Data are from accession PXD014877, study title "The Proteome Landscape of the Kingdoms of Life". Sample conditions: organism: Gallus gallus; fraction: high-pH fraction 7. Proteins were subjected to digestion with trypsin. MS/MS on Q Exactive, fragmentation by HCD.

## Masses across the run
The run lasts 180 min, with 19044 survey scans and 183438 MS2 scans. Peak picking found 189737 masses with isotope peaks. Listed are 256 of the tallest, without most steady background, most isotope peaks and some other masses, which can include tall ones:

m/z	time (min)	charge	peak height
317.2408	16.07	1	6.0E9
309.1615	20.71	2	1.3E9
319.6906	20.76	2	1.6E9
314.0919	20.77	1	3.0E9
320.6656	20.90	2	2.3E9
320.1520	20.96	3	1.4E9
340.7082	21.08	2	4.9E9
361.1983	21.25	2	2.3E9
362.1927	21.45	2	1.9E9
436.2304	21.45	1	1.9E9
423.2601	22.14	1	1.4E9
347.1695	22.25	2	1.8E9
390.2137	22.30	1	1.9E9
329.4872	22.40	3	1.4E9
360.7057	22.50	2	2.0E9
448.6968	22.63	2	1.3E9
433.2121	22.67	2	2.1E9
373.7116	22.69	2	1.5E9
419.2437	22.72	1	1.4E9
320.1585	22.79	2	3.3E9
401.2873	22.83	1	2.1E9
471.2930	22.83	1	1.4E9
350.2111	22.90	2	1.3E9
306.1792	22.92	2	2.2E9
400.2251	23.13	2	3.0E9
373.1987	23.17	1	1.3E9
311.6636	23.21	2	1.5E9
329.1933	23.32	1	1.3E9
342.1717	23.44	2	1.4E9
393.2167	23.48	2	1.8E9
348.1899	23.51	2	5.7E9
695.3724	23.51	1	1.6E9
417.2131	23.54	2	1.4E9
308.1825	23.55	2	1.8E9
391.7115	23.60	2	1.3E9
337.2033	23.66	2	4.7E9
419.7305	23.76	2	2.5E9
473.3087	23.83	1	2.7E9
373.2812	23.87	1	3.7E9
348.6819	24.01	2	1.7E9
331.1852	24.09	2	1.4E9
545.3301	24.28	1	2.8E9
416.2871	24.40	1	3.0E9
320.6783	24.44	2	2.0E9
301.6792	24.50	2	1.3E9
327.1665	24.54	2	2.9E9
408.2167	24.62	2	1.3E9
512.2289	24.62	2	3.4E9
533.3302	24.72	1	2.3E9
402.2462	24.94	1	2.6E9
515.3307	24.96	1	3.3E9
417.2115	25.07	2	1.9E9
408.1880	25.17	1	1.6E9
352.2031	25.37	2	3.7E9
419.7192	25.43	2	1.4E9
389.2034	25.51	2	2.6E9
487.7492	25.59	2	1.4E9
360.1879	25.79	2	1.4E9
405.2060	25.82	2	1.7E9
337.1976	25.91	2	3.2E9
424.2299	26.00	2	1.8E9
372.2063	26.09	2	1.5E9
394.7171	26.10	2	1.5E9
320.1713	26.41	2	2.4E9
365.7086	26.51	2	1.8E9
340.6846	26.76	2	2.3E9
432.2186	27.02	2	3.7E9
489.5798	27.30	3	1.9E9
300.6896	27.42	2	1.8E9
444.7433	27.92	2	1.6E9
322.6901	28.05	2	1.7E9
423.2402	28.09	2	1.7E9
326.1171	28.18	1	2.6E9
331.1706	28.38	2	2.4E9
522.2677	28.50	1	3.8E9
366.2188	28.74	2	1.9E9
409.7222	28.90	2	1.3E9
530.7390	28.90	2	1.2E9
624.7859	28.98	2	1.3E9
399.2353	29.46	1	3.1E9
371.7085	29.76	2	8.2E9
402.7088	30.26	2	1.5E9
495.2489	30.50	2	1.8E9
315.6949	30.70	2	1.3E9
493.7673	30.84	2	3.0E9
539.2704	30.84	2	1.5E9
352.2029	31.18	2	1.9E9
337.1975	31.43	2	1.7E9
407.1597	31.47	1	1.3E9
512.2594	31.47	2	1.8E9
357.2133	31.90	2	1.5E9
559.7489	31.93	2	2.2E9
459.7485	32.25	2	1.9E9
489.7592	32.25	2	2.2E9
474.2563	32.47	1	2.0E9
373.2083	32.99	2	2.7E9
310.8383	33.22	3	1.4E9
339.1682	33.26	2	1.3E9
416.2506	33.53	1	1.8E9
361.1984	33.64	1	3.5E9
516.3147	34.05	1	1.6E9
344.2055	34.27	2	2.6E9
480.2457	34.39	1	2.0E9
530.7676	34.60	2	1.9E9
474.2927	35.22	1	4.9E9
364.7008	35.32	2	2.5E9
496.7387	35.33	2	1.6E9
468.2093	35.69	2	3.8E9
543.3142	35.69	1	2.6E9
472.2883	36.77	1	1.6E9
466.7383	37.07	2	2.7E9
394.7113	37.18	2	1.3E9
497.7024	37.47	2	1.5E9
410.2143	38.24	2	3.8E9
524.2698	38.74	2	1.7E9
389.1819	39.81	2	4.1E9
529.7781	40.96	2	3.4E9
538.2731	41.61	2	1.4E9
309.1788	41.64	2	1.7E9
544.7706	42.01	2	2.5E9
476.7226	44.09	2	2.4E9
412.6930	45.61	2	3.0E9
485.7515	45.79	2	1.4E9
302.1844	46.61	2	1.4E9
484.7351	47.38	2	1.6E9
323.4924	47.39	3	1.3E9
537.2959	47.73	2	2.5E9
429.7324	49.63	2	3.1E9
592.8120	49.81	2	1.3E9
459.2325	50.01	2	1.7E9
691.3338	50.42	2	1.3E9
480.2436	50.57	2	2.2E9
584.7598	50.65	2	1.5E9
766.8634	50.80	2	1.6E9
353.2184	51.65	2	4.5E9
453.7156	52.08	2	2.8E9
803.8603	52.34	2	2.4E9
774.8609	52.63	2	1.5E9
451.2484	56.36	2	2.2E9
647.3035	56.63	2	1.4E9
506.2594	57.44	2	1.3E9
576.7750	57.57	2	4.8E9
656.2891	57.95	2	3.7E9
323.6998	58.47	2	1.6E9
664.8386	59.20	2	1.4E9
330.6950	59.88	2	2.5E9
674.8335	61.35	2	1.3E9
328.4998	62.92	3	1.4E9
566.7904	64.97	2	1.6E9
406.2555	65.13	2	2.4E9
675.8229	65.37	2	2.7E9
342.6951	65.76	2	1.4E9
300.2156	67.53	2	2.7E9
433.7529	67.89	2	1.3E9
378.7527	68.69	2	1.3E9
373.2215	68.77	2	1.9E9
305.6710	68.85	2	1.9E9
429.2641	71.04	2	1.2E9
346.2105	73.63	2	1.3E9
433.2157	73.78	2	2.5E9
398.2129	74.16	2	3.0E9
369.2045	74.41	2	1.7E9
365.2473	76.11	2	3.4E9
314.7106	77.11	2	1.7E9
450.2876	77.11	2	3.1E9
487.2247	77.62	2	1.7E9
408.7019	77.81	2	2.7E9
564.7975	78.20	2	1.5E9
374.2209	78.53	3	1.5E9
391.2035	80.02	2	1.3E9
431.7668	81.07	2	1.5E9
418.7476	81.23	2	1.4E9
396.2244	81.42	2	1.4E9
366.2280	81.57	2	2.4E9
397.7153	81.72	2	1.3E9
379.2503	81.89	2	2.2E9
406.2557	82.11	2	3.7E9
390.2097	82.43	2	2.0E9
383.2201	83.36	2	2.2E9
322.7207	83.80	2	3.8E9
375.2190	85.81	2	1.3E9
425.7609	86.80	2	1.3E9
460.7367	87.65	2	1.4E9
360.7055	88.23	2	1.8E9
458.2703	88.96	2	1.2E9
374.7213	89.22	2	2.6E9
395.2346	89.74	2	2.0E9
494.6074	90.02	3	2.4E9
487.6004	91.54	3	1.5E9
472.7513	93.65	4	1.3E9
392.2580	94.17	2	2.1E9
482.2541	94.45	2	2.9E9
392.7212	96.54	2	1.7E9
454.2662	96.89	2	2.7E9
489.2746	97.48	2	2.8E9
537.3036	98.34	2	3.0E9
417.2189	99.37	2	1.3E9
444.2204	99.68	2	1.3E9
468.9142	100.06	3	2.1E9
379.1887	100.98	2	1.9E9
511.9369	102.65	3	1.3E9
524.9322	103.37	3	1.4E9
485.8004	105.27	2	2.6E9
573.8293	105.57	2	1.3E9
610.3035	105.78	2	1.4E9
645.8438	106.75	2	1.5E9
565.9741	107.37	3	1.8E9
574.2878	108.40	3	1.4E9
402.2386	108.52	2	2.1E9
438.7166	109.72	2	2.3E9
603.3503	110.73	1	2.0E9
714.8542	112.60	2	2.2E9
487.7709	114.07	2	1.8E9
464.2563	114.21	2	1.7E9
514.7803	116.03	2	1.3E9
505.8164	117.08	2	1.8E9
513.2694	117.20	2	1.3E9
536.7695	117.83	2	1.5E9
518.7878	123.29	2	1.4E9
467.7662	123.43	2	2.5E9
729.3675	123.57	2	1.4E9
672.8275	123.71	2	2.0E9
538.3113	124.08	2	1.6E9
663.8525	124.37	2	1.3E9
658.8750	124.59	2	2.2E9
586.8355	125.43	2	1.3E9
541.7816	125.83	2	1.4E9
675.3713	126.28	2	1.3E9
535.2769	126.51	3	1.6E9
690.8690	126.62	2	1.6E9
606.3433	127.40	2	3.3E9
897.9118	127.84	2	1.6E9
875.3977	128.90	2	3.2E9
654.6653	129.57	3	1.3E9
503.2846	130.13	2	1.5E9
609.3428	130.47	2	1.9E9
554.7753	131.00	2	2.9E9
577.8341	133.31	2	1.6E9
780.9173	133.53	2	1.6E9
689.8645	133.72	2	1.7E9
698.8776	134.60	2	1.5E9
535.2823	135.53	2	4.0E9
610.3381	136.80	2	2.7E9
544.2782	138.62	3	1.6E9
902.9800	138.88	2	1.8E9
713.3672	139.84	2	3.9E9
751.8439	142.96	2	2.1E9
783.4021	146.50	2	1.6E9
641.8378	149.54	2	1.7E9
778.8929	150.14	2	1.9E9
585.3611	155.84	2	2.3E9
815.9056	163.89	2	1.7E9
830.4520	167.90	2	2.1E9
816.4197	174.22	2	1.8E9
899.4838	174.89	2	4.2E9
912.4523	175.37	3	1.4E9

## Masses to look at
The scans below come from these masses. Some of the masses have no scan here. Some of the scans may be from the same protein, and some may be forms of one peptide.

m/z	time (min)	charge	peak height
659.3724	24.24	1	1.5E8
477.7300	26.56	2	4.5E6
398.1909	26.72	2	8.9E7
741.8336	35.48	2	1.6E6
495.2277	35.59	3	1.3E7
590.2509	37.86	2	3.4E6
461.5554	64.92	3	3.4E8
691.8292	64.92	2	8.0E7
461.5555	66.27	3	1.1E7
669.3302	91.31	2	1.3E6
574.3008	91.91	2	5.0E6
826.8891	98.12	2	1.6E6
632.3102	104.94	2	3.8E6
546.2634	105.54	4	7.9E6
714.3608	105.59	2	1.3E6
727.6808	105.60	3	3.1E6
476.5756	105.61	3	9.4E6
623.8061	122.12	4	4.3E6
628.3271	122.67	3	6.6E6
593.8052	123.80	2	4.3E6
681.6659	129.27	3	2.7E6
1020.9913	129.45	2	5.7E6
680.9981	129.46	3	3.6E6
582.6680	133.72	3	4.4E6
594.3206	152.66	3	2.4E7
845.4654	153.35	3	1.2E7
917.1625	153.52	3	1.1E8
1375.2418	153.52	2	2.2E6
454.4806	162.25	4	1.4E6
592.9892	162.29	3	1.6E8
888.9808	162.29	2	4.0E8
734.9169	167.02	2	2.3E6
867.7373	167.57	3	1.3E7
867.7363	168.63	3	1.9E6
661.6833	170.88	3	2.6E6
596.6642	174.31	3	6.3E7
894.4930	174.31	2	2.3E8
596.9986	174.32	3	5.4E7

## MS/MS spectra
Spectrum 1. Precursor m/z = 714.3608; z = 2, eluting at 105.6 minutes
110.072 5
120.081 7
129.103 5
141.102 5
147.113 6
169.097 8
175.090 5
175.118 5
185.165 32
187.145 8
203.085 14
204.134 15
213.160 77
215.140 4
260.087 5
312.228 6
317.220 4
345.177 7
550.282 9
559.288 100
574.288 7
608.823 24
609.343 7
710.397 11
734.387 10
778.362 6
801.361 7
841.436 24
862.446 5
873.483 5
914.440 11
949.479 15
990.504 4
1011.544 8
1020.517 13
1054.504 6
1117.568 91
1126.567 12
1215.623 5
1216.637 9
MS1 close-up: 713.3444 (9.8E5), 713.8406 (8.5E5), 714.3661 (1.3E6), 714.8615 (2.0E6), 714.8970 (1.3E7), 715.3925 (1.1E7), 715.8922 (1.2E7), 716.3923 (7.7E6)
What each peak is:
110.072,immonium H
175.090,a_2
175.118,y_1
203.085,b_2
609.343,y_5
710.397,y_6
801.361,b_8-H2O
841.436,y_7
1011.544,y_9
1126.567,y_10
Proposed peptide: MAVDGIMTSPIHR
Confidence: 99%
From: Protein-lysine N-methyltransferase SMYD4 (SMYD4, Q5F3V0)
Likely interfering peptide: LVVPASQC[Carbamidomethyl]GSLIGK (2+, m/z 714.90): y_1 147.113, y_2 204.134, b_2 213.160, b_3 312.228, y_3 317.220, y_7 734.387, y_8 862.446, y_9 949.479, y_10 1020.517, y_11 1117.568, y_12 1216.637

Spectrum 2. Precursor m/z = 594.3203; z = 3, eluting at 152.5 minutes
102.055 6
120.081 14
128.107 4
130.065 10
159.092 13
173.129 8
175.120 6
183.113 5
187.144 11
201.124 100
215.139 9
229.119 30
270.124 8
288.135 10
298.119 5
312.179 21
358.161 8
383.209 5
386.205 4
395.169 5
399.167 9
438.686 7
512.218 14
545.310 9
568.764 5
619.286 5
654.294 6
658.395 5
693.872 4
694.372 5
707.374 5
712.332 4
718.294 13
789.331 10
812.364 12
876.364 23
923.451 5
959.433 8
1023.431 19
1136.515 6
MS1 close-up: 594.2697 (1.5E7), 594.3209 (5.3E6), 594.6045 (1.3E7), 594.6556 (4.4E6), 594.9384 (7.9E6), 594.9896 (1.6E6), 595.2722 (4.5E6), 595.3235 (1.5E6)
What each peak is:
102.055,immonium E
159.092,immonium W
173.129,a_2
183.113,b_2-H2O
201.124,b_2
386.205,y_3-H2O
545.310,int. PPPPVG
693.872,y_12²⁺
694.372,y_12²⁺ isotope
707.374,y_5
923.451,y_7
Proposed peptide: VTPPPPVGLSEW[Trp->Kynurenin]IEQK
Confidence: 35%
From: Electron transfer flavoprotein subunit alpha (ETFA, A0A8V1A376), if the peptide is right

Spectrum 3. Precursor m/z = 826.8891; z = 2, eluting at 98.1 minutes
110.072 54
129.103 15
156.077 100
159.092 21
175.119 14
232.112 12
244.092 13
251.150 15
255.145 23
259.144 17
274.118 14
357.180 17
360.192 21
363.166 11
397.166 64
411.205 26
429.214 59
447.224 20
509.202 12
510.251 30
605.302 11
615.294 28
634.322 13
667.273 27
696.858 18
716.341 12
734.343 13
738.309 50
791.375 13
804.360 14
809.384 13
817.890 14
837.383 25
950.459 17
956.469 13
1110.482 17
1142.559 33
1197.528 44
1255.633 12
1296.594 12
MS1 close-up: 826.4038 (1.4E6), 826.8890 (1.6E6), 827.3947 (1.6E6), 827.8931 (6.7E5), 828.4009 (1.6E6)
What each peak is:
129.103,y_1-H2O
244.092,int. GGE
357.180,b_4
509.202,y_4
667.273,y_6
738.309,y_7
817.890,prec-H2O²⁺
837.383,y_8
950.459,y_9
1110.482,y_10
1197.528,y_11
1296.594,y_12
Proposed peptide: LGGEVSC[Carbamidomethyl]LVAGTSC[Carbamidomethyl]DK
Confidence: 90%
From: Electron transfer flavoprotein subunit alpha (ETFA, A0A8V1A376)

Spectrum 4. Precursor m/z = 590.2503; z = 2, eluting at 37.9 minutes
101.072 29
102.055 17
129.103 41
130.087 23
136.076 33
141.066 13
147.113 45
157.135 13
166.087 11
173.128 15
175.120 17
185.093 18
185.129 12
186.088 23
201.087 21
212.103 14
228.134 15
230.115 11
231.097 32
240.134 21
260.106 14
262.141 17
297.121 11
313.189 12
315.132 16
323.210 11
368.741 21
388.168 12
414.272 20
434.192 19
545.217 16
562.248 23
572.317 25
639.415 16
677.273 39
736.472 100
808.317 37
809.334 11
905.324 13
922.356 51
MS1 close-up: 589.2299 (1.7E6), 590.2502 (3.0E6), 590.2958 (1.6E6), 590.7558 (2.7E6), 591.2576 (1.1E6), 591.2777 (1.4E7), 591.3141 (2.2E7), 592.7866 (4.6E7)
What each peak is:
101.072,immonium Q
129.103,y_1-H2O
130.087,y_1-NH3
147.113,y_1
240.134,b_3-H2O
262.141,y_2
434.192,y_4
545.217,y_5-NH3
562.248,y_5
677.273,y_6
808.317,y_7
922.356,y_8
Proposed peptide: GSLNMDQGDDK
Confidence: 99%
From: Signal induced proliferation associated 1 like 1 (SIPA1L1, A0A8V0ZPU5)

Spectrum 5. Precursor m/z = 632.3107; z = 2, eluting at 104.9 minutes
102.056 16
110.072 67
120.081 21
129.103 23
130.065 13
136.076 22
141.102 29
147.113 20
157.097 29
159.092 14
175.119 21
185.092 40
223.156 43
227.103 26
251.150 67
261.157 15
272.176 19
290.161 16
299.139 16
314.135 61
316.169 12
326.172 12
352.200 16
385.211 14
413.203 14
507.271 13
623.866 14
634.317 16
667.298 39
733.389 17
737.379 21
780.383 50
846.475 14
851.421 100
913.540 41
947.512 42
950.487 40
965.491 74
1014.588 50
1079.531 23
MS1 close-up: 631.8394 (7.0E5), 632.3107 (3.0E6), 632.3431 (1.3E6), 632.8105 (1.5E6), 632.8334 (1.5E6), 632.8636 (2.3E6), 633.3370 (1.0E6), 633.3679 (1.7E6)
What each peak is:
102.056,immonium E
120.081,immonium F
157.097,a_2
175.119,y_1
185.092,b_2
314.135,b_3
326.172,int. PEV
385.211,a_4
413.203,b_4
507.271,y_4
667.298,y_5
780.383,y_6
851.421,y_7
950.487,y_8
1079.531,y_9
Proposed peptide: SPEVALC[Carbamidomethyl]FANR
Confidence: 99%
From: Protein-lysine N-methyltransferase SMYD4 (SMYD4, Q5F3V0)
Likely interfering peptide: HLTPVTLELGGK (2+, m/z 632.87): y_1 147.113, b_2 251.150, y_3 261.157, b_3 352.200, y_9 913.540, y_10 1014.588

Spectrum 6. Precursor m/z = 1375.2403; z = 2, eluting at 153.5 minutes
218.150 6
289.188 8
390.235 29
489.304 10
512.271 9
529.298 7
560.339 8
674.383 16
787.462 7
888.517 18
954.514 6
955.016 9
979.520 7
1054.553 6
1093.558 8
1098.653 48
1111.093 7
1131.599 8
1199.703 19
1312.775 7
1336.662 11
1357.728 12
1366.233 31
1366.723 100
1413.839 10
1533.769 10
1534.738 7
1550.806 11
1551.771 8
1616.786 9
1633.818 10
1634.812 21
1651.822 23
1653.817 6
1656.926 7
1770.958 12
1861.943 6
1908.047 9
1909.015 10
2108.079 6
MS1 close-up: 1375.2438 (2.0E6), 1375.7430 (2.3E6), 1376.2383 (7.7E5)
What each peak is:
218.150,y_2
289.188,y_3
390.235,y_4
489.304,y_5
512.271,b_5-NH3
529.298,b_5
560.339,y_6
674.383,y_7
787.462,y_8
888.517,y_9
954.514,y_18²⁺
955.016,y_18²⁺ isotope
979.520,b_9
1054.553,y_20²⁺
1093.558,b_10
1098.653,y_11
1111.093,y_21²⁺
1199.703,y_12
1312.775,y_13
1336.662,b_12
1366.233,prec-H2O²⁺
1366.723,prec-NH3²⁺
1413.839,y_14
1533.769,b_14-NH3
1550.806,b_14
1633.818,b_15-H2O
1634.812,b_15-NH3
1651.822,b_15
1656.926,y_16
1770.958,y_17
1861.943,b_17
1908.047,y_18
2108.079,y_20
Proposed peptide: QSTLVIAEHNNETLTPITLNAVTAAK
Confidence: 99%
From: Electron transfer flavoprotein subunit alpha (ETFA, A0A8V1A376)

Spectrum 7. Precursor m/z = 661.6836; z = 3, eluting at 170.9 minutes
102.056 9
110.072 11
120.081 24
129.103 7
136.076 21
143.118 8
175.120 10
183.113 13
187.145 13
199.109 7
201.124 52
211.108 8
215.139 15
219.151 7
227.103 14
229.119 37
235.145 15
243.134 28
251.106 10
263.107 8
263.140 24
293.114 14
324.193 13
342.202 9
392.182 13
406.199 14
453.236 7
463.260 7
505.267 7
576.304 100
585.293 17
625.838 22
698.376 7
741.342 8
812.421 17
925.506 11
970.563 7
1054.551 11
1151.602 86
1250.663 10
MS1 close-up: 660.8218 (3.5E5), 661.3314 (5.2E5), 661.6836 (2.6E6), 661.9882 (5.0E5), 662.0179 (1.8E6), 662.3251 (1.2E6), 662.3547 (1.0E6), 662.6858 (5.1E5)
What each peak is:
102.056,a_1
110.072,immonium H
136.076,immonium Y
175.120,y_1
199.109,int. PE-CO
201.124,a_2
211.108,b_2-H2O
215.139,int. LE-CO
227.103,int. PE
229.119,b_2
235.145,int. YV-CO
243.134,int. LE
263.140,int. YV
293.114,int. EY
324.193,b_3-H2O
342.202,b_3
392.182,int. EYV
406.199,int. LEY
453.236,b_4-H2O
463.260,y_7²⁺
505.267,int. VLEY
576.304,y_9²⁺
585.293,y_4
625.838,y_10²⁺
698.376,y_5
812.421,y_6
925.506,y_7
1054.551,y_8
1151.602,y_9
1250.663,y_10
Proposed peptide: EVLEYVVPELNIHC[Carbamidomethyl]LR
Confidence: 99%
From: Signal induced proliferation associated 1 like 1 (SIPA1L1, A0A8V0ZPU5)

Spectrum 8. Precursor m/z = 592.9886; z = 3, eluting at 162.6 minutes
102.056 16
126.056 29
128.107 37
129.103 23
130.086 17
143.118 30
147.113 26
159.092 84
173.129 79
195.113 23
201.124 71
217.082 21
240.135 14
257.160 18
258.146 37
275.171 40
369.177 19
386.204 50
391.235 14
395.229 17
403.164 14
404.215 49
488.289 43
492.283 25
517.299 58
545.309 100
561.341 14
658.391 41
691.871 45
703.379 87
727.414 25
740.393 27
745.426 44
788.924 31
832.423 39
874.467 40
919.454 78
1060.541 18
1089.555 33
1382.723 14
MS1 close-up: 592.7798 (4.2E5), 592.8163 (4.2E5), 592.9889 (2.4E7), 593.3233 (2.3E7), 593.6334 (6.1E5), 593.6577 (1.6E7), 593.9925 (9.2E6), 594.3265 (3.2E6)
What each peak is:
102.056,immonium E
129.103,y_1-H2O
130.086,y_1-NH3
147.113,y_1
159.092,immonium W
173.129,a_2
195.113,int. PP
201.124,b_2
217.082,int. SE
257.160,y_2-H2O
258.146,y_2-NH3
275.171,y_2
386.204,y_3-H2O
391.235,int. PPPV
395.229,b_4
403.164,int. SEW
404.215,y_3
488.289,int. PPPPV
492.283,b_5
517.299,y_4
545.309,int. PPPPVG
561.341,int. PPPVGL
691.871,y_12²⁺
703.379,y_5
727.414,b_8-H2O
740.393,y_13²⁺
745.426,b_8
788.924,y_14²⁺
832.423,y_6
919.454,y_7
1089.555,y_9
1382.723,y_12
Proposed peptide: VTPPPPVGLSEWIEQK
Confidence: 99%
From: Electron transfer flavoprotein subunit alpha (ETFA, A0A8V1A376)

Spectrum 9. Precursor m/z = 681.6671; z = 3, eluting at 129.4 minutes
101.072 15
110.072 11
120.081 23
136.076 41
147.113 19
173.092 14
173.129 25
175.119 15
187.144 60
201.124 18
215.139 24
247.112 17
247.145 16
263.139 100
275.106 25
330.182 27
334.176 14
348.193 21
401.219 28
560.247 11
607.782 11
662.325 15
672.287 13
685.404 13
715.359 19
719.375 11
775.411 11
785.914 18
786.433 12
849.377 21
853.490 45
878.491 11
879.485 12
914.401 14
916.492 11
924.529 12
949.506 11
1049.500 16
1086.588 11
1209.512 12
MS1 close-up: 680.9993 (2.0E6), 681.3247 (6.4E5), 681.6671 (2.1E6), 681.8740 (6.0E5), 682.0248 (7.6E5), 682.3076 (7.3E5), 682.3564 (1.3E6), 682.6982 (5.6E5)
What each peak is:
101.072,immonium Q
136.076,immonium Y
147.113,y_1
187.144,a_2
215.139,b_2
348.193,int. IYA
719.375,b_7
849.377,y_7
1049.500,y_9
1209.512,y_10
Proposed peptide: TIYAGNVLC[Carbamidomethyl]TVQC[Carbamidomethyl]DEAVK selected as M+2
Confidence: 85%
From: Electron transfer flavoprotein subunit alpha (ETFA, A0A8V1A376)

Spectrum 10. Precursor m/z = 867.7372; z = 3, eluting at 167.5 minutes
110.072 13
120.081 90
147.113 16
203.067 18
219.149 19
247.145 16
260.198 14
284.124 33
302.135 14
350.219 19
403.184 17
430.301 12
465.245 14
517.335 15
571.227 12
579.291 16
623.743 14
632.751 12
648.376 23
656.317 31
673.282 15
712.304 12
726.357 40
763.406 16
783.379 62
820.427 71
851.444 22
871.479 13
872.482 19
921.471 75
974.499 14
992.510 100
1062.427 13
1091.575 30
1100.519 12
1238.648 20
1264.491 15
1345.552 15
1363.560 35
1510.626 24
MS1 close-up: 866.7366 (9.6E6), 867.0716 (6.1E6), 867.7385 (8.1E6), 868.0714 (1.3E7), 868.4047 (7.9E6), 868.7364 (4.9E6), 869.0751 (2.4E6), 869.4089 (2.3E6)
What each peak is:
110.072,immonium H
120.081,immonium F
147.113,y_1
203.067,b_2
219.149,int. VF-CO
247.145,int. VF
260.198,y_2
284.124,b_3-H2O
302.135,b_3
403.184,b_4
430.301,y_4
517.335,y_5
623.743,b_12-H2O²⁺
632.751,b_12²⁺
648.376,y_6
673.282,b_13-H2O²⁺
763.406,y_7
820.427,y_8
921.471,y_9
974.499,y_10-H2O
992.510,y_10
1062.427,b_10
1091.575,y_11
1238.648,y_12
1264.491,b_12
1345.552,b_13-H2O
1363.560,b_13
1510.626,b_14
Proposed peptide: DSVTC[Carbamidomethyl]AGFSHDSVFVATGDMSGLIK
Confidence: 99%
From: Angio-associated migratory cell protein (AAMP, A0A8V0Z8Z5)

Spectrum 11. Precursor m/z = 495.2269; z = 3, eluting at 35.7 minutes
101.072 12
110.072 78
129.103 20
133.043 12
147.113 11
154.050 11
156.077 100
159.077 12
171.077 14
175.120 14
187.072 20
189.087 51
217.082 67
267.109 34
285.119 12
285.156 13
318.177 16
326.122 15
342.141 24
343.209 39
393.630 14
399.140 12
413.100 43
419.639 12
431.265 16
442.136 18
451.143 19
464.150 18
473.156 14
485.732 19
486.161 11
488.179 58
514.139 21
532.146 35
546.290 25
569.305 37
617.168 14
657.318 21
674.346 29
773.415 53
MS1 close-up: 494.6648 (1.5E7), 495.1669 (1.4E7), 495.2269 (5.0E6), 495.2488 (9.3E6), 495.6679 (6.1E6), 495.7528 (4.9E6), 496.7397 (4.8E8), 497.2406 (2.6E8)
What each peak is:
110.072,immonium H
133.043,immonium C(cam)
175.120,y_1
285.156,y_5²⁺
343.209,y_3
569.305,y_5
Proposed peptide: TEIHEGSC[Carbamidomethyl]PEPAR selected as M+1
Confidence: 60%
From: Protein-lysine N-methyltransferase SMYD4 (SMYD4, Q5F3V0), if the peptide is right

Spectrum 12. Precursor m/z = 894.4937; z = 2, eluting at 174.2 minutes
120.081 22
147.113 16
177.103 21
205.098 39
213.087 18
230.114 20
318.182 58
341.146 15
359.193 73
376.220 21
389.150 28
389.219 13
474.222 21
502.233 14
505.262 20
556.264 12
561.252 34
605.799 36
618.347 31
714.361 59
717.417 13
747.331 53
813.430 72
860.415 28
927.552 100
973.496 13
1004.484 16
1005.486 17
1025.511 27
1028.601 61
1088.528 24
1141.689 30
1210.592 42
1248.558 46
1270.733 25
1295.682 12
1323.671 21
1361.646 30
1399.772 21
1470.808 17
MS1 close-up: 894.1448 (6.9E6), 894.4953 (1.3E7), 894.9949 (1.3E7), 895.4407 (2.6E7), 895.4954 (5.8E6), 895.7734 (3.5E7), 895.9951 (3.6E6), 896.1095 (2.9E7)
What each peak is:
120.081,immonium F
147.113,y_1
177.103,a_2
205.098,b_2
230.114,int. TQ
318.182,b_3
359.193,y_3-NH3
376.220,y_3
389.219,b_4
505.262,y_4
618.347,y_5
717.417,y_6
927.552,y_8
1028.601,y_9
1141.689,y_10
1270.733,y_11
1399.772,y_12
1470.808,y_13
Proposed peptide: GFLAEELTPLVLETQK
Confidence: 99%
From: Electron transfer flavoprotein subunit alpha (ETFA, A0A8V1A376)
Likely interfering peptide: IMRPTDVPDQGLLC[Carbamidomethyl]DLLWSDPDK (3+, m/z 895.44): y_4 474.222, y_5 561.252, b_6 714.361, y_6 747.331, b_7 813.430, y_7 860.415, y_8 973.496, b_9 1025.511, y_9 1088.528, b_11 1210.592, y_10 1248.558, b_12 1323.671, y_11 1361.646

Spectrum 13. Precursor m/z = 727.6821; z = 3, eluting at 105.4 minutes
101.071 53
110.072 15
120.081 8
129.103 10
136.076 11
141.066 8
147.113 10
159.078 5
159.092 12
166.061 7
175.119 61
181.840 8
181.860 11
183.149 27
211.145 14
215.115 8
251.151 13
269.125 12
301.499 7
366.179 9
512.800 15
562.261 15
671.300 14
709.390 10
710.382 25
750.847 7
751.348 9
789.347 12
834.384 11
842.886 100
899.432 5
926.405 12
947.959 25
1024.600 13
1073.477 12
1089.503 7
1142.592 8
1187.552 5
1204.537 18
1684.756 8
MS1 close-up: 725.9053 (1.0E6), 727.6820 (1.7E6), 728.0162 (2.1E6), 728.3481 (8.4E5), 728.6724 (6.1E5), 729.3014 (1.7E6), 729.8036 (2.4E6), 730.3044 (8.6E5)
What each peak is:
101.071,immonium Q
110.072,immonium H
120.081,immonium F
136.076,immonium Y
141.066,b_2-H2O
159.078,b_2
175.119,y_1
183.149,int. PI-CO
211.145,int. PI
269.125,b_3-H2O
366.179,b_4-H2O
750.847,y_12²⁺
751.348,y_12²⁺ isotope
789.347,y_6
834.384,y_14-NH3²⁺
842.886,y_14²⁺
899.432,y_15²⁺
926.405,y_7
947.959,y_16²⁺
1073.477,y_8
1684.756,y_14
Proposed peptide: ASQPIPSGQEIFHC[Carbamidomethyl]YGPHR
Confidence: 99%
From: a variant or close relative of Protein-lysine N-methyltransferase SMYD4 (SMYD4, Q5F3V0)

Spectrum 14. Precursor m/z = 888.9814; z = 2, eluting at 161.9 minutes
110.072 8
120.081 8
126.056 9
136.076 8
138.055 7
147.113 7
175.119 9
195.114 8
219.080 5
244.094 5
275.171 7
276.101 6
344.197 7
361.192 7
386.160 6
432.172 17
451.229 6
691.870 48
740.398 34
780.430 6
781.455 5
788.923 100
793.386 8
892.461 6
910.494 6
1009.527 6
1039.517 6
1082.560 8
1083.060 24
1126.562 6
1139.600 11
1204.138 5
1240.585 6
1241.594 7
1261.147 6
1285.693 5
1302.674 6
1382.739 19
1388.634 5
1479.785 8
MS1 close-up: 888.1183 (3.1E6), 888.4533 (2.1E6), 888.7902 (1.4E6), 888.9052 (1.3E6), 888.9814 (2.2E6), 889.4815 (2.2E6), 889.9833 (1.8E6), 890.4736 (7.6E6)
The same neutral mass as scan 8, in a different charge state. Shared peaks include that scan's y_1, y_2, y_12, y_12²⁺, y_13²⁺ and y_14²⁺.
What each peak is:
147.113,y_1
195.114,int. PP
275.171,y_2
691.870,y_12²⁺
740.398,y_13²⁺
788.923,y_14²⁺
1382.739,y_12
1479.785,y_13
Proposed peptide: VTPPPPVGLSEWIEQK
Confidence: 90%
From: Electron transfer flavoprotein subunit alpha (ETFA, A0A8V1A376)

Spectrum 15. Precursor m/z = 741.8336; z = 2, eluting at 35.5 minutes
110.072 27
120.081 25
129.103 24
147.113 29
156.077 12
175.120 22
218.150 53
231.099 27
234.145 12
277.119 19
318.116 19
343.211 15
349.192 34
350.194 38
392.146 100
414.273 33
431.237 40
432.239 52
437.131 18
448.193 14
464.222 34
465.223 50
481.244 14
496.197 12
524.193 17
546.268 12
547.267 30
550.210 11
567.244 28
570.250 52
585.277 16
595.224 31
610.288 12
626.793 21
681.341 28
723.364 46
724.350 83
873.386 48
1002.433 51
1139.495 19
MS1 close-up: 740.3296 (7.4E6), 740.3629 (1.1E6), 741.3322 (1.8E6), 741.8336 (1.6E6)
What each peak is:
110.072,immonium H
175.120,y_1
231.099,b_2
343.211,y_3
481.244,b_4
570.250,y_10²⁺
610.288,b_5
626.793,y_11²⁺
873.386,y_8
1002.433,y_9
1139.495,y_10
Proposed peptide: TEIHEGSC[Carbamidomethyl]PEPAR
Confidence: 99%
From: Protein-lysine N-methyltransferase SMYD4 (SMYD4, Q5F3V0)

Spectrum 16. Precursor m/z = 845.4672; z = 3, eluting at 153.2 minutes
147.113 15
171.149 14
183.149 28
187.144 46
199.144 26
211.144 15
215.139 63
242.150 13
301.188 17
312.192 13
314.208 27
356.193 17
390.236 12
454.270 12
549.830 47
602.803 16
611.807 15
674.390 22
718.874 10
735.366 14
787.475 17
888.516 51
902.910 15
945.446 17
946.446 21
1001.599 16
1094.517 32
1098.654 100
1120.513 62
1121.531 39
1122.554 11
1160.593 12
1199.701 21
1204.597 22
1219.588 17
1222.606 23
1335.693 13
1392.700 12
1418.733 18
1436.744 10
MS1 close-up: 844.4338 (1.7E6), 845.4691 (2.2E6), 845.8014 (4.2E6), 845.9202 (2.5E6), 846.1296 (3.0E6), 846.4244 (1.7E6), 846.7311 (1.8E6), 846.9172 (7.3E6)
Relative to scan 6, the neutral mass is about 215.09 Da lighter. The peaks in common include that scan's y_4, y_7, y_8, y_9, y_11 and y_12. Moved by the same mass: scan 6's b_5 to 314.208 (b_3 here), b_14 to 1335.693 (b_12 here), b_15 to 1436.744 (b_13 here).
What each peak is:
147.113,y_1
183.149,int. PI-CO
187.144,a_2
211.144,int. PI
215.139,b_2
312.192,int. LTP
314.208,b_3
390.236,y_4
549.830,y_11²⁺
602.803,b_11-H2O²⁺
611.807,b_11²⁺
674.390,y_7
718.874,b_13²⁺
787.475,y_8
888.516,y_9
1001.599,y_10
1098.654,y_11
1199.701,y_12
1204.597,b_11-H2O
1222.606,b_11
1335.693,b_12
1418.733,b_13-H2O
1436.744,b_13
Proposed peptide: TLVIAEHNNETLTPITLNAVTAAK
Confidence: 90%
From: Electron transfer flavoprotein subunit alpha (ETFA, A0A8V1A376)

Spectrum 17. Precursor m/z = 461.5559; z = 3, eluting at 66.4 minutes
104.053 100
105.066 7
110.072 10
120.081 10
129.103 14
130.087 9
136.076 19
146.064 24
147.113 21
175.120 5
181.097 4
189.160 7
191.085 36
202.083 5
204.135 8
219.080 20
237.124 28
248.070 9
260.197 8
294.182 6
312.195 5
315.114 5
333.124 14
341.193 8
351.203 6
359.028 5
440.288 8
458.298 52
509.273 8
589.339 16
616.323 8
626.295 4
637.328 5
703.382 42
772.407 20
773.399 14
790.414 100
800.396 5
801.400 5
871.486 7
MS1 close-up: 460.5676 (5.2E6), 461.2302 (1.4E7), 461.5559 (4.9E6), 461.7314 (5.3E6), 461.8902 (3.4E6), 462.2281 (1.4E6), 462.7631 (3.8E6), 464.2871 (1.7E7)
What each peak is:
110.072,immonium H
120.081,immonium F
129.103,y_1-H2O
130.087,y_1-NH3
136.076,immonium Y
147.113,y_1
204.135,y_2
237.124,a_2
351.203,y_3
509.273,y_5
637.328,y_7
Proposed peptide: YTHIC[Carbamidomethyl]AGASAFGK
Confidence: 90%
From: Electron transfer flavoprotein subunit alpha (ETFA, A0A8V1A376)

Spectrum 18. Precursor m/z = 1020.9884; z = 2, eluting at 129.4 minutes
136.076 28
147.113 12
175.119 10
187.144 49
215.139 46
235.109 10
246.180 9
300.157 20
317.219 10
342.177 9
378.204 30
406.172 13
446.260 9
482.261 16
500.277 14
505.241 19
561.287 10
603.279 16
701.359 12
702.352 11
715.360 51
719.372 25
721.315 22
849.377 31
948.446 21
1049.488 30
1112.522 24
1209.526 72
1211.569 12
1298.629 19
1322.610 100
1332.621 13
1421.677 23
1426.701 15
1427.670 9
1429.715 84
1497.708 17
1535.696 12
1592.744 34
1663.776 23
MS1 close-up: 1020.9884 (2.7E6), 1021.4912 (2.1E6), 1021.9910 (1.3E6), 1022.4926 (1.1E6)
What each peak is:
136.076,immonium Y
147.113,y_1
187.144,a_2
215.139,b_2
235.109,int. YA
246.180,y_2
300.157,int. EAV
317.219,y_3
342.177,int. AGNV
378.204,b_3
406.172,int. YAGN
446.260,y_4
561.287,y_5
603.279,b_6-NH3
701.359,b_7-H2O
702.352,b_7-NH3
719.372,b_7
721.315,y_6
849.377,y_7
948.446,y_8
1049.488,y_9
1209.526,y_10
1322.610,y_11
1421.677,y_12
1592.744,y_14
1663.776,y_15
Proposed peptide: TIYAGNVLC[Carbamidomethyl]TVQC[Carbamidomethyl]DEAVK
Confidence: 99%
From: Electron transfer flavoprotein subunit alpha (ETFA, A0A8V1A376)

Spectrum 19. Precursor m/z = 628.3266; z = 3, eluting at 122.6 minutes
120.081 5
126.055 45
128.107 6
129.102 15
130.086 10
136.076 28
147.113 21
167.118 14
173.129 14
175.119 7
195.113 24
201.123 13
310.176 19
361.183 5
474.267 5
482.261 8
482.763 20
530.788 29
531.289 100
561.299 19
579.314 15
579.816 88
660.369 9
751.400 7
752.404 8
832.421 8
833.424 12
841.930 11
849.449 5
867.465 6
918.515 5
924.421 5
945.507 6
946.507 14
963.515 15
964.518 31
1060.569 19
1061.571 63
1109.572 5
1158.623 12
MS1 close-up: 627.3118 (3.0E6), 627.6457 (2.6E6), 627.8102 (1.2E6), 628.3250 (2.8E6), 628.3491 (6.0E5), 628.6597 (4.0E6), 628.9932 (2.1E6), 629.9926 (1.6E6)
What each peak is:
173.129,a_2
175.119,y_1
201.123,b_2
361.183,y_3
474.267,y_4
561.299,y_5
660.369,y_6
833.424,y_15-NH3²⁺
841.930,y_15²⁺
Proposed peptide: VTPLWHSSSEVVSIADR
Confidence: 90%
From: Signal induced proliferation associated 1 like 1 (SIPA1L1, A0A8V0ZPU5)

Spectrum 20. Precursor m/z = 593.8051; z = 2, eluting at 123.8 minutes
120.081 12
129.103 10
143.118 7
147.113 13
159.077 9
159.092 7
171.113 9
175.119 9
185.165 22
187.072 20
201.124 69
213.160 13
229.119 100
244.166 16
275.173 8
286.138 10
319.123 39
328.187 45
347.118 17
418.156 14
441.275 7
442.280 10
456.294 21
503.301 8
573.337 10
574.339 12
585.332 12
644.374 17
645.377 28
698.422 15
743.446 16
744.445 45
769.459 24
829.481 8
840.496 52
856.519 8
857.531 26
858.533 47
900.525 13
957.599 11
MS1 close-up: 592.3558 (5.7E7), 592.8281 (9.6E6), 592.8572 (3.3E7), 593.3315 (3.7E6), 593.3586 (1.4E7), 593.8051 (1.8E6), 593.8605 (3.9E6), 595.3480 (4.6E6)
What each peak is:
159.092,immonium W
175.119,y_1
319.123,a_2
347.118,b_2
418.156,b_3
456.294,y_4
585.332,y_5
698.422,y_6
769.459,y_7
840.496,y_8
Proposed peptide: C[Carbamidomethyl]WAALEPALR
Confidence: 99%
From: Protein-lysine N-methyltransferase SMYD4 (SMYD4, Q5F3V0)
Likely interfering peptide: DLVIVAANLQK (2+, m/z 592.36): y_1 147.113, b_2 229.119, y_2 275.173, b_3 328.187, b_4 441.275, y_5 573.337, y_6 644.374, y_7 743.446

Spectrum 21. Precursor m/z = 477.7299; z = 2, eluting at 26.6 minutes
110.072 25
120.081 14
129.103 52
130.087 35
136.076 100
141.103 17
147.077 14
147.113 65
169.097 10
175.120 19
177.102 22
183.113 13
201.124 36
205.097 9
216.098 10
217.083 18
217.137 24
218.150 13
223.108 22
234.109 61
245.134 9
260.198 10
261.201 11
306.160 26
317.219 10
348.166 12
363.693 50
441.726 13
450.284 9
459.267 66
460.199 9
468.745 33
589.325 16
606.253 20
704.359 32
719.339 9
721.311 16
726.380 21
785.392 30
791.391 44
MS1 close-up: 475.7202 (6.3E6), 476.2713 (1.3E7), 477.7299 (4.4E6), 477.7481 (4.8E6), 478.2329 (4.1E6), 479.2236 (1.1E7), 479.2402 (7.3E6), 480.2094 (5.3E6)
What each peak is:
129.103,y_1-H2O
130.087,y_1-NH3
136.076,immonium Y
147.113,y_1
223.108,a_2
260.198,y_2
317.219,y_3
704.359,y_7
791.391,y_8
Proposed peptide: YSGSNEGLK
Confidence: 99%
From: Hypermethylated in cancer 1 protein (HIC2, A0A1D5P7L2)

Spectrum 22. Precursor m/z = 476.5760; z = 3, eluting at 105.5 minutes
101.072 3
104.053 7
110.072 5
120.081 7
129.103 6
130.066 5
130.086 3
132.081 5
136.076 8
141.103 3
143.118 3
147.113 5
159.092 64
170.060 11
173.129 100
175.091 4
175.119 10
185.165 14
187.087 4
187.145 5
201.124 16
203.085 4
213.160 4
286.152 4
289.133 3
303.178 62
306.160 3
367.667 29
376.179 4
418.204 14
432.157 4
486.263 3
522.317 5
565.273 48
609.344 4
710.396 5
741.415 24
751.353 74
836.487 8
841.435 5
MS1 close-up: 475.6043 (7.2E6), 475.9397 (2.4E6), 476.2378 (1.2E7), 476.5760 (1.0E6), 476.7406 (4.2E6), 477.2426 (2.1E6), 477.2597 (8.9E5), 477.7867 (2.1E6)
The same neutral mass as scan 1, in a different charge state and at about the same time. Recurring here: that scan's b_2, y_1, y_5, y_6 and y_7.
What each peak is:
104.053,immonium M
110.072,immonium H
175.091,a_2
175.119,y_1
203.085,b_2
522.317,y_4
609.344,y_5
710.396,y_6
841.435,y_7
Proposed peptide: MAVDGIMTSPIHR
Confidence: 90%
From: Protein-lysine N-methyltransferase SMYD4 (SMYD4, Q5F3V0)

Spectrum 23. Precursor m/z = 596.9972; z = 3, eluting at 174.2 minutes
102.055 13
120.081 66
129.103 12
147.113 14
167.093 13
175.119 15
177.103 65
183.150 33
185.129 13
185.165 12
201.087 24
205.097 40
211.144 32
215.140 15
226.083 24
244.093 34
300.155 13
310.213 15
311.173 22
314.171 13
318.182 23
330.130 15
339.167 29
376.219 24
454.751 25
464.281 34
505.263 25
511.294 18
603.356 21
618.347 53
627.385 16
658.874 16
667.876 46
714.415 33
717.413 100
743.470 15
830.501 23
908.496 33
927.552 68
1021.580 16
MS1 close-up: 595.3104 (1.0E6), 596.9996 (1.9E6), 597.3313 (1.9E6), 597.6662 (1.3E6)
What each peak is:
102.055,immonium E
120.081,immonium F
129.103,y_1-H2O
147.113,y_1
177.103,a_2
183.150,int. PL-CO
185.129,int. LA
201.087,int. AE
205.097,b_2
211.144,int. PL
215.140,int. LT
310.213,int. PLV
314.171,int. LAE
318.182,b_3
330.130,int. AEE
376.219,y_3
464.281,y_8²⁺
505.263,y_4
618.347,y_5
717.413,y_6
830.501,y_7
927.552,y_8
Proposed peptide: GFLAEELTPLVLETQK selected as M+1
Confidence: 99%
From: Electron transfer flavoprotein subunit alpha (ETFA, A0A8V1A376)

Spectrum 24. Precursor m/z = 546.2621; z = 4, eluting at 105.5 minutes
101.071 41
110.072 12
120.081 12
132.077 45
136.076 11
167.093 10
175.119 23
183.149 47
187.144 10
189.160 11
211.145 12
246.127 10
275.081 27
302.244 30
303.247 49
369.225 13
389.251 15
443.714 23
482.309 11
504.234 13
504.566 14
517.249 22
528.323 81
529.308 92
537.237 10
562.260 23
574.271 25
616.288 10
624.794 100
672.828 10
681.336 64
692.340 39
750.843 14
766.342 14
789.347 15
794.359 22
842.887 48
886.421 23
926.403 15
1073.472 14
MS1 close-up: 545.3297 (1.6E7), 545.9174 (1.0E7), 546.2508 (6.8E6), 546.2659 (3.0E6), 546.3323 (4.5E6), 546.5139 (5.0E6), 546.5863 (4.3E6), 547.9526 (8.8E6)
What each peak is:
101.071,immonium Q
110.072,immonium H
120.081,immonium F
136.076,immonium Y
175.119,y_1
537.237,y_8²⁺
562.260,y_14³⁺
750.843,y_12²⁺
789.347,y_6
794.359,y_13²⁺
842.887,y_14²⁺
926.403,y_7
1073.472,y_8
Proposed peptide: ASQPIPSGQEIFHC[Carbamidomethyl]YGPHR selected as M+1
Confidence: 90%
From: a variant or close relative of Protein-lysine N-methyltransferase SMYD4 (SMYD4, Q5F3V0)

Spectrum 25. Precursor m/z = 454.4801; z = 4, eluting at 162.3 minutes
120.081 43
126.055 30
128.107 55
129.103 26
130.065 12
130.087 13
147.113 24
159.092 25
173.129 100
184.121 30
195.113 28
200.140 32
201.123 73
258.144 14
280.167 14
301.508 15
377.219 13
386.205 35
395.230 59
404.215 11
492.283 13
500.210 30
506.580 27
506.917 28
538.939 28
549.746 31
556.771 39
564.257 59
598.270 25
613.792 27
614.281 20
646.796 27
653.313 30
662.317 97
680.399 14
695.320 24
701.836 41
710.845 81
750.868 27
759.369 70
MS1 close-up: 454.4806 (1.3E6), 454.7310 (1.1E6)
Relative to scan 14, the neutral mass is about 37.94 Da heavier. The peaks in common include that scan's y_1. Shifted by that mass, divided by the ion's charge: that scan's y_12²⁺ to 710.845, y_13²⁺ to 759.369.
What each peak is:
129.103,y_1-H2O
130.087,y_1-NH3
147.113,y_1
159.092,immonium W
173.129,a_2
195.113,int. PP
201.123,b_2
258.144,y_2-NH3
280.167,b_3-H2O
377.219,b_4-H2O
386.205,y_3-H2O
395.230,b_4
404.215,y_3
492.283,b_5
564.257,y_9²⁺
613.792,y_10²⁺
653.313,y_11-H2O²⁺
662.317,y_11²⁺
701.836,y_12-H2O²⁺
710.845,y_12²⁺
759.369,y_13²⁺
Proposed peptide: VTPPPPVGLSEWIEQK plus a calcium ion in place of two protons (+37.947 Da), site not determined
Confidence: 90%
From: Electron transfer flavoprotein subunit alpha (ETFA, A0A8V1A376)

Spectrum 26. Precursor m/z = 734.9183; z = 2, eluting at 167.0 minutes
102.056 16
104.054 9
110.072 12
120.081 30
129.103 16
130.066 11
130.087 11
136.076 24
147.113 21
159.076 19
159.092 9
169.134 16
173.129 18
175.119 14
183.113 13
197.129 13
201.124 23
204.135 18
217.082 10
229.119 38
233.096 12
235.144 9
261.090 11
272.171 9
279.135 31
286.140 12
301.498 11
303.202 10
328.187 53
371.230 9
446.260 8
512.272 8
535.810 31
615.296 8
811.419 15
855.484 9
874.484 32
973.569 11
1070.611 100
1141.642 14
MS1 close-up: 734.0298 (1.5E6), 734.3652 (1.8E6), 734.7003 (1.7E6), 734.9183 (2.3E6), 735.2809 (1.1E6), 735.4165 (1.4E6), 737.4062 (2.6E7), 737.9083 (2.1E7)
What each peak is:
129.103,y_1-H2O
130.087,y_1-NH3
147.113,y_1
169.134,int. PV-CO
197.129,int. PV
201.124,a_2
229.119,b_2
286.140,int. DVA
328.187,b_3
446.260,y_3
512.272,int. PVSDI
535.810,y_9²⁺
874.484,y_7
973.569,y_8
1070.611,y_9
1141.642,y_10
Proposed peptide: LDVAPVSDIIE[Carbamidomethyl]IK
Confidence: 65%
Could also be: LDVAPVSD[Carbamidomethyl]IIEIK [10%]
From: Electron transfer flavoprotein subunit alpha (ETFA, A0A8V1A376), if the peptide is right

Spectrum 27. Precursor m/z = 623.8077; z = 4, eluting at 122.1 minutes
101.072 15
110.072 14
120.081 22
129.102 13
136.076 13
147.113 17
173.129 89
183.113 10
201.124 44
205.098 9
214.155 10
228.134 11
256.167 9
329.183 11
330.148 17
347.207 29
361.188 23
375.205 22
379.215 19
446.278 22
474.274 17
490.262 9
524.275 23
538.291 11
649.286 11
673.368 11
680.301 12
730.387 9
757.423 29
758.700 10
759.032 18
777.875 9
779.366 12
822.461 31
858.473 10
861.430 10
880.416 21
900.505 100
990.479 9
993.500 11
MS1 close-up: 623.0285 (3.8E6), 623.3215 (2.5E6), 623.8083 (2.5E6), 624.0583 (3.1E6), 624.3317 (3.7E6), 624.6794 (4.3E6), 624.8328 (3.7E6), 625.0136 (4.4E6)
What each peak is:
101.072,immonium Q
110.072,immonium H
120.081,immonium F
129.102,y_1-H2O
147.113,y_1
173.129,a_2
183.113,b_2-H2O
201.124,b_2
329.183,b_3
673.368,y_5
730.387,y_6
777.875,y_14²⁺
861.430,y_7
990.479,y_8
Proposed peptide: SIQLVEMHHGPSSVEMGHELFK
Confidence: 90%
From: Protein-lysine N-methyltransferase SMYD4 (SMYD4, Q5F3V0)

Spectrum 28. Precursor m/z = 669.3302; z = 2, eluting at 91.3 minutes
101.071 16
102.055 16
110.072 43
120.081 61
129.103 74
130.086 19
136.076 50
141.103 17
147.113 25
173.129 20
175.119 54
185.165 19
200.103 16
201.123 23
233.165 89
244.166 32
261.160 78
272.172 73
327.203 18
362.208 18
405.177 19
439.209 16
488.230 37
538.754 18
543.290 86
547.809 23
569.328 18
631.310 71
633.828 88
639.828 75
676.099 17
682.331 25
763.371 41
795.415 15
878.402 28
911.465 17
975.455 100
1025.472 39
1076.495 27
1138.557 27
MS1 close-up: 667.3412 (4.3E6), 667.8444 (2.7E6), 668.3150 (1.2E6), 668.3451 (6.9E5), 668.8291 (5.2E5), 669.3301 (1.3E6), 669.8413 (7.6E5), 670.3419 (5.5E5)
What each peak is:
120.081,immonium F
136.076,immonium Y
175.119,y_1
233.165,a_2
261.160,b_2
272.172,y_2
362.208,b_3
405.177,int. GYPS
488.230,y_9²⁺
538.754,y_10²⁺
543.290,y_5
631.310,b_6
763.371,y_7
878.402,y_8
975.455,y_9
1076.495,y_10
Proposed peptide: FLTPDGYPSSPR selected as M+1
Confidence: 99%
From: Signal induced proliferation associated 1 like 1 (SIPA1L1, A0A8V0ZPU5)

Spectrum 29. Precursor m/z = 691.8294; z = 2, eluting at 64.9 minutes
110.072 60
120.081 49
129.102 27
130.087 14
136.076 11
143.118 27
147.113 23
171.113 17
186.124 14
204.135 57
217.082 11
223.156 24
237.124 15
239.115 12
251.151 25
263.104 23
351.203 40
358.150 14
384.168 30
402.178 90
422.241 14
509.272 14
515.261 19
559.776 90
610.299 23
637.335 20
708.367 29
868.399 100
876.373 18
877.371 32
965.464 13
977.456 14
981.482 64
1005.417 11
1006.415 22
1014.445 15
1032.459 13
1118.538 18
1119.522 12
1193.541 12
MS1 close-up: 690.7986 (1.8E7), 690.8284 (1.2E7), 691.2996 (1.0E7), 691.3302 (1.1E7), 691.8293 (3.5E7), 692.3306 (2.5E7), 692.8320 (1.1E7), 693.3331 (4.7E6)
The same neutral mass as scan 17, at another charge, but 2 min earlier. Recurring here: that scan's y_1, y_2, y_3, y_5 and y_7.
What each peak is:
110.072,immonium H
120.081,immonium F
129.102,y_1-H2O
130.087,y_1-NH3
136.076,immonium Y
147.113,y_1
186.124,y_2-H2O
204.135,y_2
223.156,int. HI-CO
237.124,a_2
239.115,int. TH
251.151,int. HI
351.203,y_3
384.168,b_3-H2O
402.178,b_3
422.241,y_4
509.272,y_5
515.261,b_4
559.776,y_11²⁺
610.299,y_12²⁺
637.335,y_7
708.367,y_8
868.399,y_9
981.482,y_10
1014.445,b_10-H2O
1032.459,b_10
1118.538,y_11
Proposed peptide: YTHIC[Carbamidomethyl]AGASAFGK
Confidence: 99%
From: Electron transfer flavoprotein subunit alpha (ETFA, A0A8V1A376)

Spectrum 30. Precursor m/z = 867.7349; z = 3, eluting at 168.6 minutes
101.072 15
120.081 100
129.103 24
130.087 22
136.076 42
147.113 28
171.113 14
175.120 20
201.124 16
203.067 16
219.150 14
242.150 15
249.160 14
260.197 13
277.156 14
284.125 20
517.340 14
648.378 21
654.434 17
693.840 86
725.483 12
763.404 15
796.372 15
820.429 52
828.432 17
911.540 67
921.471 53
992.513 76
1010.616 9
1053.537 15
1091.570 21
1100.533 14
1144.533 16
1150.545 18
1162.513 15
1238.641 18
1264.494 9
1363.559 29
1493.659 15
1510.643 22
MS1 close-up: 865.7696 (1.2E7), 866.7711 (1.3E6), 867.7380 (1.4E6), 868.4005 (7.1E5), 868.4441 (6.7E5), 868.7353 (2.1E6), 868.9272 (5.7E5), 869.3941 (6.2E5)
Same precursor as scan 10. Recurring here: scan 10's y_5, y_6, y_7, y_8, y_9, y_10, y_11 and y_12.
What each peak is:
120.081,immonium F
129.103,y_1-H2O
130.087,y_1-NH3
147.113,y_1
171.113,int. VA
201.124,int. VT
203.067,b_2
260.197,y_2
284.125,b_3-H2O
517.340,y_5
648.378,y_6
763.404,y_7
820.429,y_8
921.471,y_9
992.513,y_10
1091.570,y_11
1150.545,y_22²⁺
1162.513,b_23-H2O²⁺
1238.641,y_12
1264.494,b_12
1363.559,b_13
1510.643,b_14
Proposed peptide: DSVTC[Carbamidomethyl]AGFSHDSVFVATGDMSGLIK
Confidence: 99%
From: Angio-associated migratory cell protein (AAMP, A0A8V0Z8Z5)

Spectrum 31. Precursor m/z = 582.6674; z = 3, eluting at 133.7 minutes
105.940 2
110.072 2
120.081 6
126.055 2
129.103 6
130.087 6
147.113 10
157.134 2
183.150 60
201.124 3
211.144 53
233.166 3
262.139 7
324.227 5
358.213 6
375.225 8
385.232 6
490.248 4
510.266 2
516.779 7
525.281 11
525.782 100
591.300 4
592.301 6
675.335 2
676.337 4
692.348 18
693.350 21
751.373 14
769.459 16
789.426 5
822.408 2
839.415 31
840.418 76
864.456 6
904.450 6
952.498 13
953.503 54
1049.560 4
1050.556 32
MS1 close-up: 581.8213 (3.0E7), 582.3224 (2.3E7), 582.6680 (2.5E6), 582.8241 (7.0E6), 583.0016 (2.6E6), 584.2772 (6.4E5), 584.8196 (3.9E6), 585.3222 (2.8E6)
What each peak is:
110.072,immonium H
129.103,y_1-H2O
130.087,y_1-NH3
147.113,y_1
385.232,y_7²⁺
751.373,b_7
769.459,y_7
864.456,b_8
Proposed peptide: HLVASQDILPGQNLLK
Confidence: 70%
From: Protein-lysine N-methyltransferase SMYD4 (SMYD4, Q5F3V0), if the peptide is right
Likely interfering peptide: IPLFTTDLDK (2+, m/z 581.82): b_2 211.144, y_2 262.139, b_3 324.227, y_3 375.225, y_4 490.248, y_5 591.300, y_6 692.348, y_7 839.415, y_8 952.498

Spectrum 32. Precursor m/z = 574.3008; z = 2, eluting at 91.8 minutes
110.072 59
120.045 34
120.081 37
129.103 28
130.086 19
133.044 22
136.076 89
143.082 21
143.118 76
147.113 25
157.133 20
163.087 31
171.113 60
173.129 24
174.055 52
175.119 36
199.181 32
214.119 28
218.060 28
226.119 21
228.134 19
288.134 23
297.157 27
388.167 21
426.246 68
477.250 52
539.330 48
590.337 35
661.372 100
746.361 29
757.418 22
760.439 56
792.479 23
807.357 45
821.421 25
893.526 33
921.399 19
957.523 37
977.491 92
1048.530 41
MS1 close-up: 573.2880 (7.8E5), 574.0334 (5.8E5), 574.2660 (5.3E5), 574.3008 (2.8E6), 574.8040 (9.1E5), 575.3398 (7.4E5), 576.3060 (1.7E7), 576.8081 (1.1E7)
What each peak is:
129.103,y_1-H2O
130.086,y_1-NH3
133.044,immonium C(cam)
143.118,a_2
147.113,y_1
171.113,b_2
228.134,b_3
388.167,b_4
477.250,y_4
590.337,y_5
661.372,y_6
760.439,y_7
977.491,y_9
1048.530,y_10
Proposed peptide: VAGC[Carbamidomethyl]VALGC[Carbamidomethyl]LK
Confidence: 99%
From: Rho family-interacting cell polarization regulator 1 (FAM65A, A0A8V0ZQV7)

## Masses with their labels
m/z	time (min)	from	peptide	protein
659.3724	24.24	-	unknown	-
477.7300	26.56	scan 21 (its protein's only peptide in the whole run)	YSGSNEGLK	HIC2 (rests on one peptide)
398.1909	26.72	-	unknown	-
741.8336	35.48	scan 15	TEIHEGSC[Carbamidomethyl]PEPAR	SMYD4
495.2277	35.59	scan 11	TEIHEGSC[Carbamidomethyl]PEPAR selected as M+1 (uncertain)	SMYD4, if the peptide is right
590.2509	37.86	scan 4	GSLNMDQGDDK	SIPA1L1
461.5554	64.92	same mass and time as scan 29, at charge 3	YTHIC[Carbamidomethyl]AGASAFGK	ETFA
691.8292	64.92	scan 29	YTHIC[Carbamidomethyl]AGASAFGK	ETFA
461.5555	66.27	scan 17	YTHIC[Carbamidomethyl]AGASAFGK	ETFA
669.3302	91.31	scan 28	FLTPDGYPSSPR selected as M+1	SIPA1L1
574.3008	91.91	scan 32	VAGC[Carbamidomethyl]VALGC[Carbamidomethyl]LK	FAM65A
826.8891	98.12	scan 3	LGGEVSC[Carbamidomethyl]LVAGTSC[Carbamidomethyl]DK	ETFA
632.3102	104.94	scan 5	SPEVALC[Carbamidomethyl]FANR	SMYD4
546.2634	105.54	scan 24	ASQPIPSGQEIFHC[Carbamidomethyl]YGPHR selected as M+1	a variant or close relative of SMYD4
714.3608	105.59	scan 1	MAVDGIMTSPIHR	SMYD4
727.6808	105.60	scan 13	ASQPIPSGQEIFHC[Carbamidomethyl]YGPHR	a variant or close relative of SMYD4
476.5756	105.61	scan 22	MAVDGIMTSPIHR	SMYD4
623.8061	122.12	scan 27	SIQLVEMHHGPSSVEMGHELFK	SMYD4
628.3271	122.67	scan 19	VTPLWHSSSEVVSIADR	SIPA1L1
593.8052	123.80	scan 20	C[Carbamidomethyl]WAALEPALR	SMYD4
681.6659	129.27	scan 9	TIYAGNVLC[Carbamidomethyl]TVQC[Carbamidomethyl]DEAVK selected as M+2	ETFA
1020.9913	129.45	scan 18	TIYAGNVLC[Carbamidomethyl]TVQC[Carbamidomethyl]DEAVK	ETFA
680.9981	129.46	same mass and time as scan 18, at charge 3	TIYAGNVLC[Carbamidomethyl]TVQC[Carbamidomethyl]DEAVK	ETFA
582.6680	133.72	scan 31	HLVASQDILPGQNLLK (uncertain)	SMYD4, if the peptide is right
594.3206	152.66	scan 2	VTPPPPVGLSEW[Trp->Kynurenin]IEQK (only a guess)	ETFA, if the peptide is right
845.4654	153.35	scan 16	TLVIAEHNNETLTPITLNAVTAAK	ETFA
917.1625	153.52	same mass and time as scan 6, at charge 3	QSTLVIAEHNNETLTPITLNAVTAAK	ETFA
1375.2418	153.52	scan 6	QSTLVIAEHNNETLTPITLNAVTAAK	ETFA
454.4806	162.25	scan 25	VTPPPPVGLSEWIEQK + a calcium ion in place of two protons (+37.947 Da) (site open)	ETFA
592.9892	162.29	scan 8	VTPPPPVGLSEWIEQK	ETFA
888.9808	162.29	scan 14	VTPPPPVGLSEWIEQK	ETFA
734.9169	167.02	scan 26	LDVAPVSDIIE[Carbamidomethyl]IK (uncertain)	ETFA, if the peptide is right
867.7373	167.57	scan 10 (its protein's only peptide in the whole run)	DSVTC[Carbamidomethyl]AGFSHDSVFVATGDMSGLIK	AAMP (rests on one peptide)
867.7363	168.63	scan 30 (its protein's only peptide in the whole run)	DSVTC[Carbamidomethyl]AGFSHDSVFVATGDMSGLIK	AAMP (rests on one peptide)
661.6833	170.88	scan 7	EVLEYVVPELNIHC[Carbamidomethyl]LR	SIPA1L1
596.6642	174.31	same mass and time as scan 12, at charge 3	GFLAEELTPLVLETQK	ETFA
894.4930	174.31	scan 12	GFLAEELTPLVLETQK	ETFA
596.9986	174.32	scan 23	GFLAEELTPLVLETQK selected as M+1	ETFA

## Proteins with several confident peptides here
- Scans 1, 5, 13, 15, 20, 22, 24 and 27: 6 peptides of Protein-lysine N-methyltransferase SMYD4 (SMYD4, Q5F3V0) or of its close relatives. Scans 11 and 31 may belong here too.
- Scans 3, 6, 8, 9, 12, 14, 16, 17, 18, 23, 25 and 29: 7 peptides of Electron transfer flavoprotein subunit alpha (ETFA, A0A8V1A376). These scans cover residues 44-69, 71-86, 110-125, 129-141, 171-188 and 212-227 of its 357 residues. Scans 2 and 26 may belong here too.
- Scans 4, 7, 19 and 28: 4 peptides of Signal induced proliferation associated 1 like 1 (SIPA1L1, A0A8V0ZPU5). These scans cover residues 151-162, 396-406, 572-587 and 1343-1359 of its 1785 residues.